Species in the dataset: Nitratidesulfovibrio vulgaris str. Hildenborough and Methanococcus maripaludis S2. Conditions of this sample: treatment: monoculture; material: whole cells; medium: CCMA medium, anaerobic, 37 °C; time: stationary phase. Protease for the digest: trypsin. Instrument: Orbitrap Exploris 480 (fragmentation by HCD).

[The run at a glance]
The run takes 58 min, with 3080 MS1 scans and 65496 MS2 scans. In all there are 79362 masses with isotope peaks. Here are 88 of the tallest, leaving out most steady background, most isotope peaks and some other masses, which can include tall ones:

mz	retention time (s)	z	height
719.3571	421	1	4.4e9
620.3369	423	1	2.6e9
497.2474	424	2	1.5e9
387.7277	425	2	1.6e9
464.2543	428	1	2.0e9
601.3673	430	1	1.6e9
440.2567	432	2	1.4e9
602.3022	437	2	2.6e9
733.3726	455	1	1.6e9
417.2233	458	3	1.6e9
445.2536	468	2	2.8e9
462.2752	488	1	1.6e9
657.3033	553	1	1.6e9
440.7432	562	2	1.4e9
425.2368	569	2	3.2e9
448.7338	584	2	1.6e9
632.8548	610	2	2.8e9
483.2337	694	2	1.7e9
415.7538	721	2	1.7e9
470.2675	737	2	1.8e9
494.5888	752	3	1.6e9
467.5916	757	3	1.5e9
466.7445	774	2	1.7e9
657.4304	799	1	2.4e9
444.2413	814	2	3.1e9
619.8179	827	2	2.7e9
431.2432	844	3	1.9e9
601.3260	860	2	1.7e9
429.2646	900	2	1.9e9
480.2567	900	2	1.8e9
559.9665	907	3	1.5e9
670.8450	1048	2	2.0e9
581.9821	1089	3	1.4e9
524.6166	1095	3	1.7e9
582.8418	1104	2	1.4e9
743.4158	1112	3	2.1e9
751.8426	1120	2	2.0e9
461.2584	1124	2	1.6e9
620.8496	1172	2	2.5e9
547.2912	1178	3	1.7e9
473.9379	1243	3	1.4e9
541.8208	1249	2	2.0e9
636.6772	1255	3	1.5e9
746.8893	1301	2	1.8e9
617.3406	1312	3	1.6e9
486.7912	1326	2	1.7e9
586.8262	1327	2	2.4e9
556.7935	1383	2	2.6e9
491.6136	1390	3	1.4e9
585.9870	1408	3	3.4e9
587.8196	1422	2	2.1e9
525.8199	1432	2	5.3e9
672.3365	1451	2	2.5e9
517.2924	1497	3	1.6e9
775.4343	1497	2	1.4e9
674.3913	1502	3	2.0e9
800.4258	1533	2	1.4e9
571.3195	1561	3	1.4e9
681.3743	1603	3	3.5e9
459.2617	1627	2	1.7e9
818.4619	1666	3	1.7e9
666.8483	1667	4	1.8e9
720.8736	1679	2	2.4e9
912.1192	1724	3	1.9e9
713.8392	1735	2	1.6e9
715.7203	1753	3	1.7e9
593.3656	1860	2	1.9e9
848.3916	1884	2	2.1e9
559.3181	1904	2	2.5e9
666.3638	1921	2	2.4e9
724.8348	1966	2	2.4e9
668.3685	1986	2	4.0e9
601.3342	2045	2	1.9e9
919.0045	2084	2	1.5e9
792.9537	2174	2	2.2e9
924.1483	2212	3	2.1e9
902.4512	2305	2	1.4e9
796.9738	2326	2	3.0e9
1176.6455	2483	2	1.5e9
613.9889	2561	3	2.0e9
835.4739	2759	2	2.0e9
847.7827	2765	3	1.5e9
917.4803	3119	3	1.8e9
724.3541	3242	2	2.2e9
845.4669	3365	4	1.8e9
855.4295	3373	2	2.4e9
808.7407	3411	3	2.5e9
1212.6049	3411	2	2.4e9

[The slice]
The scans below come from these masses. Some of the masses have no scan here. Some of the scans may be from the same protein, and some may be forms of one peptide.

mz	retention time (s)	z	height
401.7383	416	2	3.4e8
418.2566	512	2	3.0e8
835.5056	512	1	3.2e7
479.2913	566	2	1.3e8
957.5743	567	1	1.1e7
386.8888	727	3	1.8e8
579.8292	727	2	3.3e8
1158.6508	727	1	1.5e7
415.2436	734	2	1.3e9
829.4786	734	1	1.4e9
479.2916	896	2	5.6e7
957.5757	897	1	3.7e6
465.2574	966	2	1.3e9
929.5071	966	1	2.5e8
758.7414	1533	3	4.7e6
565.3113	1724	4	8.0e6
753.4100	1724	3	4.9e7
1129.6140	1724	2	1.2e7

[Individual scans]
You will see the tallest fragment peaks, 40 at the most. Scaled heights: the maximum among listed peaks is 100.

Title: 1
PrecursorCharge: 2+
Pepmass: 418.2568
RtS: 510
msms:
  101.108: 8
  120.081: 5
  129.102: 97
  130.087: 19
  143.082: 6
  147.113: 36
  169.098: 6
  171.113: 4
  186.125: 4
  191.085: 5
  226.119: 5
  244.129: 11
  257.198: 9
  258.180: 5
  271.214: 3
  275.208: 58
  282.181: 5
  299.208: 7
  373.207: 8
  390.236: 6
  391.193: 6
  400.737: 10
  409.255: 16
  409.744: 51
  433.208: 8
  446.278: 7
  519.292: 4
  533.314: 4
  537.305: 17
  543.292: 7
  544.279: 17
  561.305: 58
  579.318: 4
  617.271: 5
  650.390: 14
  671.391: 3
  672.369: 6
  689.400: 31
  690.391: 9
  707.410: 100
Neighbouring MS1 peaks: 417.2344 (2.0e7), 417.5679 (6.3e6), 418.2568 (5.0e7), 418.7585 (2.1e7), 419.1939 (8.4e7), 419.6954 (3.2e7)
Candidate: KGIFDKK
Probability correct: 0.99
Lower-ranked matches: none in contention
Source protein: Tetrahydromethanopterin S-methyltransferase subunit H (mtrH, Q6LWY7)
Matched peaks: 147.11 -> y1; 275.21 -> y2; 390.24 -> y3; 537.31 -> y4; 650.39 -> y5; 707.41 -> y6; 186.13 -> b2; 299.21 -> b3; 446.28 -> b4; 561.31 -> b5; 689.40 -> b6; 129.10 -> y1-H2O; 130.09 -> y1-NH3; 257.20 -> y2-H2O; 258.18 -> y2-NH3; 373.21 -> y3-NH3; 519.29 -> y4-H2O; 169.10 -> b2-NH3; 282.18 -> b3-NH3; 543.29 -> b5-H2O; 544.28 -> b5-NH3; 671.39 -> b6-H2O; 672.37 -> b6-NH3; 101.11 -> a1; 271.21 -> a3; 409.26 -> p-H2O 2+; 409.74 -> p-NH3 2+; 171.11 -> int. GI; 244.13 -> int. DK; 433.21 -> int. GIFD; 120.08 -> imm. F

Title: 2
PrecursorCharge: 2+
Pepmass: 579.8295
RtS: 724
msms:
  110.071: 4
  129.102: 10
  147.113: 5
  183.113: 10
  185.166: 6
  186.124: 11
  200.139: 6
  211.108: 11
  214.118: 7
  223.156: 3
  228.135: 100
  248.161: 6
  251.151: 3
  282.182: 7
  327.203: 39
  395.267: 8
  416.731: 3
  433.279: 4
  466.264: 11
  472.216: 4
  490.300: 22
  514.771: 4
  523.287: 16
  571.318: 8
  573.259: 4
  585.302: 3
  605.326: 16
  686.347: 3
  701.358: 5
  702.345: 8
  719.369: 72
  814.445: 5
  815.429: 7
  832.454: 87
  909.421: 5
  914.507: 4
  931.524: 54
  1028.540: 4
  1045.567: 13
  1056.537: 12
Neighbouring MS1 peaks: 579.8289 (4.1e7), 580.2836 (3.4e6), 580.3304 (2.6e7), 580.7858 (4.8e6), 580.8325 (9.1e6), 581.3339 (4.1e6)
Candidate: LNVLNDGGKTK
Probability correct: 0.99
Lower-ranked matches: none in contention
Source protein: Tetrahydromethanopterin S-methyltransferase subunit H (mtrH, Q6LWY7)
Matched peaks: 147.11 -> y1; 248.16 -> y2; 433.28 -> y4; 490.30 -> y5; 605.33 -> y6; 719.37 -> y7; 832.45 -> y8; 416.73 -> y8 2+; 931.52 -> y9; 466.26 -> y9 2+; 1045.57 -> y10; 523.29 -> y10 2+; 228.14 -> b2; 327.20 -> b3; 129.10 -> y1-H2O; 701.36 -> y7-H2O; 702.35 -> y7-NH3; 814.45 -> y8-H2O; 815.43 -> y8-NH3; 1028.54 -> y10-NH3; 514.77 -> y10-NH3 2+; 211.11 -> b2-NH3; 200.14 -> a2; 571.32 -> p-NH3 2+; 186.12 -> int. GK; 214.12 -> int. NV

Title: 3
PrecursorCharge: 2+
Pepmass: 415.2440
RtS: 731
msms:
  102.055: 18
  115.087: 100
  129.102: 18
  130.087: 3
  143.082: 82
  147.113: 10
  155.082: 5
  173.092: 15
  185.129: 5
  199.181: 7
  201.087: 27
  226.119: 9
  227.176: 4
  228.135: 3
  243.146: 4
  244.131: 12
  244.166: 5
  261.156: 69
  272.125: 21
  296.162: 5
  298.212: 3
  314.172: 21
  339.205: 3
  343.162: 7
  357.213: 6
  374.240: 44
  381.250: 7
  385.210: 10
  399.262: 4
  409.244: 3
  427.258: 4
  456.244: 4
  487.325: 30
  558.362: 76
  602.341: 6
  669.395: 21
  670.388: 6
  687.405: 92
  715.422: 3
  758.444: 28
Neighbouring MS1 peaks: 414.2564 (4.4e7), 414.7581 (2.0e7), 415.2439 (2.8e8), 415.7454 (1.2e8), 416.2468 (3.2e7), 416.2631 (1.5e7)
Candidate: AAEALINK
Probability correct: 0.99
Lower-ranked matches: none in contention
Source protein: Tetrahydromethanopterin S-methyltransferase subunit H (mtrH, Q6LWY7)
Matched peaks: 147.11 -> y1; 261.16 -> y2; 374.24 -> y3; 487.33 -> y4; 244.17 -> y4 2+; 558.36 -> y5; 687.41 -> y6; 758.44 -> y7; 143.08 -> b2; 272.13 -> b3; 343.16 -> b4; 456.24 -> b5; 129.10 -> y1-H2O; 130.09 -> y1-NH3; 243.15 -> y2-H2O; 357.21 -> y3-NH3; 669.40 -> y6-H2O; 115.09 -> a2; 244.13 -> a3; 173.09 -> int. AE-CO; 185.13 -> int. AL; 199.18 -> int. LI-CO; 201.09 -> int. AE; 227.18 -> int. LI; 228.14 -> int. IN; 296.16 -> int. EAL-H2O; 298.21 -> int. ALI; 314.17 -> int. EAL; 385.21 -> int. AEAL; 427.26 -> int. EALI; 102.06 -> imm. E

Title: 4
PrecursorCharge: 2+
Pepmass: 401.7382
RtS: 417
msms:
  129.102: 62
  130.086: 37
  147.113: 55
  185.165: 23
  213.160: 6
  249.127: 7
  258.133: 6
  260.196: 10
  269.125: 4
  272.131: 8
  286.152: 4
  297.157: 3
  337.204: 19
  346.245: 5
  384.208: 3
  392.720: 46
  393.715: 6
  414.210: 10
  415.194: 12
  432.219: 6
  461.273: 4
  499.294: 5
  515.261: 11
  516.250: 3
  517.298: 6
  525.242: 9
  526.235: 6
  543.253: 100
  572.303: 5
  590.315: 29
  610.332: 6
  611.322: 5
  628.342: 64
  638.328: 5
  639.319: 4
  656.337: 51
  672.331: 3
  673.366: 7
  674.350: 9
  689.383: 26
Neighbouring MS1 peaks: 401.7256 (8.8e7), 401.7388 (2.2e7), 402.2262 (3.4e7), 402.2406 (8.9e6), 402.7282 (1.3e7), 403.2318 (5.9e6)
Candidate: IVEDAKK
Probability correct: 0.99
Lower-ranked matches: none in contention
Source protein: Tetrahydromethanopterin S-methyltransferase subunit H (mtrH, Q6LWY7)
Matched peaks: 147.11 -> y1; 346.25 -> y3; 461.27 -> y4; 590.32 -> y5; 689.38 -> y6; 213.16 -> b2; 129.10 -> y1-H2O; 130.09 -> y1-NH3; 572.30 -> y5-H2O; 185.17 -> a2

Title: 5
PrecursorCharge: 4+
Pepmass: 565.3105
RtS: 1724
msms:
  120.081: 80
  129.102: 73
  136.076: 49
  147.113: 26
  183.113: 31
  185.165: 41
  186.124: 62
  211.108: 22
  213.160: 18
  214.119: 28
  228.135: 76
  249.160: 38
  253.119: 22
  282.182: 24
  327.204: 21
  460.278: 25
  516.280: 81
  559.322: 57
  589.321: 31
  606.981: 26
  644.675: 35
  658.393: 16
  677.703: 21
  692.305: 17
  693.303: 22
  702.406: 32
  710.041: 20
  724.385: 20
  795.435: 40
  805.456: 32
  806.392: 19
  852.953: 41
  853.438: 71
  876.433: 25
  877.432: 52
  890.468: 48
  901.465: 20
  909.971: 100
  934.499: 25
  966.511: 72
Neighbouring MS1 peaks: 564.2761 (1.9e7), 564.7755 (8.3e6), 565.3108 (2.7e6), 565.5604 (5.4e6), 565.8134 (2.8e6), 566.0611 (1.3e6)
Against scan 2, this peptide measures about 1099.57 Da heavier. Shared peaks include that scan's b2, b3 and y1. Shifted by that mass, divided by the ion's charge: scan 2's y8 2+ to 966.51 (y18 2+ here).
Candidate: LNVLNDGGKTKDIGMLELAEK
Probability correct: 0.99
Lower-ranked matches: none in contention
Source protein: Tetrahydromethanopterin S-methyltransferase subunit H (mtrH, Q6LWY7)
Matched peaks: 147.11 -> y1; 460.28 -> y4; 589.32 -> y5; 702.41 -> y6; 890.47 -> y8; 795.44 -> y15 2+; 852.95 -> y16 2+; 909.97 -> y17 2+; 606.98 -> y17 3+; 966.51 -> y18 2+; 644.68 -> y18 3+; 677.70 -> y19 3+; 228.14 -> b2; 327.20 -> b3; 129.10 -> y1-H2O; 901.47 -> y17-NH3 2+; 211.11 -> b2-NH3; 185.17 -> int. VL-CO; 186.12 -> int. GK; 213.16 -> int. VL; 214.12 -> int. NV
Probably mixed in: VPEFVPSLSR/2 at m/z 565.82, with 559.32 -> y5; 658.39 -> y6; 805.46 -> y7; 934.50 -> y8

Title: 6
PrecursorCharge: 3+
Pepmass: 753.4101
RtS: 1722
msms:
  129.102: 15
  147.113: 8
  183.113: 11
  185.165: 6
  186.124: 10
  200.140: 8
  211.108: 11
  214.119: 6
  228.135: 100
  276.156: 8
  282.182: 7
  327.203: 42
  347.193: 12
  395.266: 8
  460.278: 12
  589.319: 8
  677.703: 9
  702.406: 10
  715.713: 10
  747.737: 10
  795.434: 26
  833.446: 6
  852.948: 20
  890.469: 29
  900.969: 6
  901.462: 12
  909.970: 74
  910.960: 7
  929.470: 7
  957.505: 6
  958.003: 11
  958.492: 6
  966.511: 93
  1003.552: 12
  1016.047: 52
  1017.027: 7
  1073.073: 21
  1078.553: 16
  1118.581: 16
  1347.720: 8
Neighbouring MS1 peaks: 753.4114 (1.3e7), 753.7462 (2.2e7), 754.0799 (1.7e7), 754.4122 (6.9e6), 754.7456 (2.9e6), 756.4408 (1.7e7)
The same neutral mass as scan 5, in a different charge state and at about the same time. Recurring here: scan 5's y5, y6, y8, y15 2+, y16 2+, y17 2+, y18 2+ and y19 3+.
Candidate: LNVLNDGGKTKDIGMLELAEK
Probability correct: 0.99
Lower-ranked matches: none in contention
Source protein: Tetrahydromethanopterin S-methyltransferase subunit H (mtrH, Q6LWY7)
Matched peaks: 147.11 -> y1; 276.16 -> y2; 347.19 -> y3; 460.28 -> y4; 589.32 -> y5; 702.41 -> y6; 833.45 -> y7; 890.47 -> y8; 1003.55 -> y9; 1118.58 -> y10; 1347.72 -> y12; 795.43 -> y15 2+; 852.95 -> y16 2+; 909.97 -> y17 2+; 966.51 -> y18 2+; 1016.05 -> y19 2+; 677.70 -> y19 3+; 1073.07 -> y20 2+; 715.71 -> y20 3+; 228.14 -> b2; 327.20 -> b3; 129.10 -> y1-H2O; 900.97 -> y17-H2O 2+; 901.46 -> y17-NH3 2+; 957.51 -> y18-H2O 2+; 958.00 -> y18-NH3 2+; 211.11 -> b2-NH3; 200.14 -> a2; 747.74 -> p-NH3 3+; 186.12 -> int. GK; 214.12 -> int. NV

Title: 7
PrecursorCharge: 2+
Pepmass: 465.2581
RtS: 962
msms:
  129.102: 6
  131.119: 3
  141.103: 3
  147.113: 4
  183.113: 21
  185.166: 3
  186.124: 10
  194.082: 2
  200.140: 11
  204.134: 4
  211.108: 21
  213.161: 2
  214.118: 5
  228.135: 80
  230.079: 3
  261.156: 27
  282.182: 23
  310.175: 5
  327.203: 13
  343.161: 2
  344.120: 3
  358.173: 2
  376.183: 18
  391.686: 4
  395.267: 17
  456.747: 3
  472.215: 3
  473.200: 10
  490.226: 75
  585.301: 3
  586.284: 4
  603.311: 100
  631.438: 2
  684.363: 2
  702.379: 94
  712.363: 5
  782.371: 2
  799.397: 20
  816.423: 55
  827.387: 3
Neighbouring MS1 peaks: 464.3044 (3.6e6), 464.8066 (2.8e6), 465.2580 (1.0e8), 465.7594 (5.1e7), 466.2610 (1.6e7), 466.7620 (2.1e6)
Compared with scan 2, the neutral mass is about 229.14 Da lighter. The peaks in common include scan 2's b2, b3 and y1. Shifted by that mass: scan 2's y4 to 204.13 (y2 here), y5 to 261.16 (y3 here), y6 to 376.18 (y4 here), y7 to 490.23 (y5 here), y8 to 603.31 (y6 here).
Candidate: LNVLNDGGK
Probability correct: 0.99
Lower-ranked matches: none in contention
Source protein: Tetrahydromethanopterin S-methyltransferase subunit H (mtrH, Q6LWY7)
Matched peaks: 147.11 -> y1; 204.13 -> y2; 261.16 -> y3; 376.18 -> y4; 490.23 -> y5; 603.31 -> y6; 702.38 -> y7; 816.42 -> y8; 228.14 -> b2; 327.20 -> b3; 129.10 -> y1-H2O; 186.12 -> y2-H2O; 358.17 -> y4-H2O; 472.22 -> y5-H2O; 473.20 -> y5-NH3; 585.30 -> y6-H2O; 586.28 -> y6-NH3; 684.36 -> y7-H2O; 799.40 -> y8-NH3; 211.11 -> b2-NH3; 310.18 -> b3-NH3; 200.14 -> a2; 456.75 -> p-NH3 2+; 185.17 -> int. VL-CO; 213.16 -> int. VL; 214.12 -> int. NV; 230.08 -> int. ND; 343.16 -> int. LND; 344.12 -> int. NDGG

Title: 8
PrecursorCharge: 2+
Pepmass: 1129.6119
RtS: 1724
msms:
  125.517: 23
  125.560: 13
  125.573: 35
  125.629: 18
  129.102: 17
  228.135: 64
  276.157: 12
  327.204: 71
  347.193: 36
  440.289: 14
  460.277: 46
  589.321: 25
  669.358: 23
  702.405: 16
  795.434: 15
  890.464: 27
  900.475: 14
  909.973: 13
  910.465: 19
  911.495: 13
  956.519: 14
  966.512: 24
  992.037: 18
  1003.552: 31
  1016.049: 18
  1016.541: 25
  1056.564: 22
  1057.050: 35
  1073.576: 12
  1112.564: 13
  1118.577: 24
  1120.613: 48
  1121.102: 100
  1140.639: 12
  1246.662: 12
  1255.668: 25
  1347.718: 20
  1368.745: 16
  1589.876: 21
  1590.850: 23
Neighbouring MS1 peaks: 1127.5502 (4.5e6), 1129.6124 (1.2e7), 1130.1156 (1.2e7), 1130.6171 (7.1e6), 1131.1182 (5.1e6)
Same neutral mass as scan 6, in a different charge state and at about the same time. The peaks in common include scan 6's y8, y9, y10, y12, y15 2+, y17 2+, y18 2+ and y19 2+.
Candidate: LNVLNDGGKTKDIGMLELAEK
Probability correct: 0.99
Lower-ranked matches: none in contention
Source protein: Tetrahydromethanopterin S-methyltransferase subunit H (mtrH, Q6LWY7)
Matched peaks: 276.16 -> y2; 347.19 -> y3; 460.28 -> y4; 589.32 -> y5; 702.41 -> y6; 890.46 -> y8; 1003.55 -> y9; 1118.58 -> y10; 1246.66 -> y11; 1347.72 -> y12; 1589.88 -> y15; 795.43 -> y15 2+; 909.97 -> y17 2+; 966.51 -> y18 2+; 1016.05 -> y19 2+; 228.14 -> b2; 327.20 -> b3; 440.29 -> b4; 669.36 -> b6; 911.50 -> b9; 1140.64 -> b11; 1255.67 -> b12; 1368.75 -> b13; 956.52 -> b18 2+; 992.04 -> b19 2+; 1056.56 -> b20 2+; 129.10 -> y1-H2O; 1120.61 -> p-H2O 2+; 1121.10 -> p-NH3 2+

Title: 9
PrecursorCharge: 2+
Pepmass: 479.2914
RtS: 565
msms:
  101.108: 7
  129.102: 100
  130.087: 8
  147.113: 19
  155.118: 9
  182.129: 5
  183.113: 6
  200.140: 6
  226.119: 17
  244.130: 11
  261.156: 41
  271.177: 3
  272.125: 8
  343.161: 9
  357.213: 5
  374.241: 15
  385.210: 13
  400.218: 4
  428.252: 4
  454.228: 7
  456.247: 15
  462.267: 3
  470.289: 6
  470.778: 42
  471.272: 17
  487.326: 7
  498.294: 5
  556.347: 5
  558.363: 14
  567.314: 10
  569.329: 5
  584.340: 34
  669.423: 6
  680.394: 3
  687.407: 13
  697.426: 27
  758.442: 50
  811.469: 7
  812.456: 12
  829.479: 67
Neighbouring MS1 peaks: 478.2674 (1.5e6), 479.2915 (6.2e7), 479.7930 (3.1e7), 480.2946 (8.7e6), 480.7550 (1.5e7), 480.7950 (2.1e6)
Relative to scan 3, the neutral mass is about 128.09 Da heavier. Shared peaks include that scan's y1, y2, y3, y4, y5, y6 and y7. Moved by the same mass: scan 3's b2 to 271.18 (b3 here), b3 to 400.22 (b4 here), b5 to 584.34 (b6 here).
Candidate: KAAEALINK
Probability correct: 0.99
Lower-ranked matches: none in contention
Source protein: Tetrahydromethanopterin S-methyltransferase subunit H (mtrH, Q6LWY7)
Matched peaks: 147.11 -> y1; 261.16 -> y2; 374.24 -> y3; 487.33 -> y4; 558.36 -> y5; 687.41 -> y6; 758.44 -> y7; 829.48 -> y8; 200.14 -> b2; 271.18 -> b3; 400.22 -> b4; 584.34 -> b6; 697.43 -> b7; 811.47 -> b8; 129.10 -> y1-H2O; 130.09 -> y1-NH3; 244.13 -> y2-NH3; 357.21 -> y3-NH3; 812.46 -> y8-NH3; 182.13 -> b2-H2O; 183.11 -> b2-NH3; 454.23 -> b5-NH3; 567.31 -> b6-NH3; 680.39 -> b7-NH3; 101.11 -> a1; 556.35 -> a6; 470.29 -> p-H2O 2+; 470.78 -> p-NH3 2+; 272.13 -> int. AAE; 343.16 -> int. AAEA; 385.21 -> int. AEAL

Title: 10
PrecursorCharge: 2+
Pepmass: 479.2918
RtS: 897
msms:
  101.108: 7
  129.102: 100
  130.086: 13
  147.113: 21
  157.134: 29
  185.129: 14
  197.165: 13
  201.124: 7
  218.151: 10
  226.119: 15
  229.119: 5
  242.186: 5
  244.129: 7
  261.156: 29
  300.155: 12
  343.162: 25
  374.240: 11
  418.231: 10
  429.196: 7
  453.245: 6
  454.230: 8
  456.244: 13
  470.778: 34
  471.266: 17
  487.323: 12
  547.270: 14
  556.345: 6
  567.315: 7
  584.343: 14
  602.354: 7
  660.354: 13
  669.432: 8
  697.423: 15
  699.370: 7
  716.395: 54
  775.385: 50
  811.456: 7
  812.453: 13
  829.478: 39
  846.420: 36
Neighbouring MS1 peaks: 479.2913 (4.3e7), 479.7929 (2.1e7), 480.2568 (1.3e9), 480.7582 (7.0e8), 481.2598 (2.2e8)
The same precursor as scan 9, but 6 min later. Shared peaks include scan 9's b6, b7, y1, y2, y3, y4 and y8.
Candidate: KAAEALINK
Probability correct: 0.99
Lower-ranked matches: none in contention
Source protein: Tetrahydromethanopterin S-methyltransferase subunit H (mtrH, Q6LWY7)
Matched peaks: 147.11 -> y1; 261.16 -> y2; 374.24 -> y3; 487.32 -> y4; 829.48 -> y8; 584.34 -> b6; 697.42 -> b7; 129.10 -> y1-H2O; 130.09 -> y1-NH3; 244.13 -> y2-NH3; 812.45 -> y8-NH3; 453.25 -> b5-H2O; 454.23 -> b5-NH3; 567.32 -> b6-NH3; 101.11 -> a1; 556.35 -> a6; 669.43 -> a7; 470.78 -> p-NH3 2+; 343.16 -> int. AAEA
Probably mixed in: LADIEAEAK/2 at m/z 480.26, with 185.13 -> b2; 218.15 -> y2; 300.16 -> b3; 418.23 -> y4; 547.27 -> y5; 660.35 -> y6; 775.39 -> y7; 846.42 -> y8

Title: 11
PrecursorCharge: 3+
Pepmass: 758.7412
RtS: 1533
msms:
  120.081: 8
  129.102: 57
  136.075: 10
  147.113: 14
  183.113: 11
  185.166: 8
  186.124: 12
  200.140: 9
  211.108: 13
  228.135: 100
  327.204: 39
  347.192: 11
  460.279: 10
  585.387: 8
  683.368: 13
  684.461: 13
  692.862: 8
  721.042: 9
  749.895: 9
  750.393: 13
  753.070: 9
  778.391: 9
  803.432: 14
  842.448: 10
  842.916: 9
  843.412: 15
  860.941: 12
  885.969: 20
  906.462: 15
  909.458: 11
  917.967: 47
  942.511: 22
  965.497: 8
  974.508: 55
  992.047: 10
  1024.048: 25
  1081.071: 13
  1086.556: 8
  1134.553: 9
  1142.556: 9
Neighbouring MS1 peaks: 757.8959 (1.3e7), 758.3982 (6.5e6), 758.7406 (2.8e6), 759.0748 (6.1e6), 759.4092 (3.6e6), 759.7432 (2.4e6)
Against scan 5, the neutral mass is about 15.99 Da heavier. Recurring here: scan 5's b2, b3, y1 and y4. Shifted by that mass, divided by the ion's charge: scan 5's y8 to 906.46, y15 2+ to 803.43, y16 2+ to 860.94, y17 2+ to 917.97, y18 2+ to 974.51.
Candidate: LNVLNDGGKTKDIGM(+15.99)LELAEK
Probability correct: 0.99
Lower-ranked matches: none in contention
Source protein: Tetrahydromethanopterin S-methyltransferase subunit H (mtrH, Q6LWY7)
Matched peaks: 147.11 -> y1; 347.19 -> y3; 460.28 -> y4; 906.46 -> y8; 803.43 -> y15 2+; 860.94 -> y16 2+; 917.97 -> y17 2+; 974.51 -> y18 2+; 1024.05 -> y19 2+; 1081.07 -> y20 2+; 721.04 -> y20 3+; 228.14 -> b2; 327.20 -> b3; 129.10 -> y1-H2O; 885.97 -> y17-CH4SO 2+; 909.46 -> y17-NH3 2+; 942.51 -> y18-CH4SO 2+; 965.50 -> y18-H2O 2+; 992.05 -> y19-CH4SO 2+; 211.11 -> b2-NH3; 778.39 -> b15-NH3 2+; 200.14 -> a2; 753.07 -> p-NH3 3+; 186.12 -> int. GK

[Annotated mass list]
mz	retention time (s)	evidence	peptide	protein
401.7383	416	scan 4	IVEDAKK	mtrH
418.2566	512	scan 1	KGIFDKK	mtrH
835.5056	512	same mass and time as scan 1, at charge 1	KGIFDKK	mtrH
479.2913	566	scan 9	KAAEALINK	mtrH
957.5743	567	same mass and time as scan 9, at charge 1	KAAEALINK	mtrH
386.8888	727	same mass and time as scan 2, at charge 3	LNVLNDGGKTK	mtrH
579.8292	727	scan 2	LNVLNDGGKTK	mtrH
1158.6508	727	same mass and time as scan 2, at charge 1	LNVLNDGGKTK	mtrH
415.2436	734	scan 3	AAEALINK	mtrH
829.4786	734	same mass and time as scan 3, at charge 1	AAEALINK	mtrH
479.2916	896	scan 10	KAAEALINK	mtrH
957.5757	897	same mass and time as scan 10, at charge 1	KAAEALINK	mtrH
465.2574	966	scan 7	LNVLNDGGK	mtrH
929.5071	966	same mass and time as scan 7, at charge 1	LNVLNDGGK	mtrH
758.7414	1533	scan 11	LNVLNDGGKTKDIGM(+15.99)LELAEK	mtrH
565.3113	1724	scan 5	LNVLNDGGKTKDIGMLELAEK	mtrH
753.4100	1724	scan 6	LNVLNDGGKTKDIGMLELAEK	mtrH
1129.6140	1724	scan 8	LNVLNDGGKTKDIGMLELAEK	mtrH

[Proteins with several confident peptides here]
- Scans 1, 2, 3, 4, 5, 6, 7, 8, 9, 10 and 11: 7 peptides of Tetrahydromethanopterin S-methyltransferase subunit H (mtrH, Q6LWY7). These scans cover residues 40-60 and 166-186 of its 319 residues.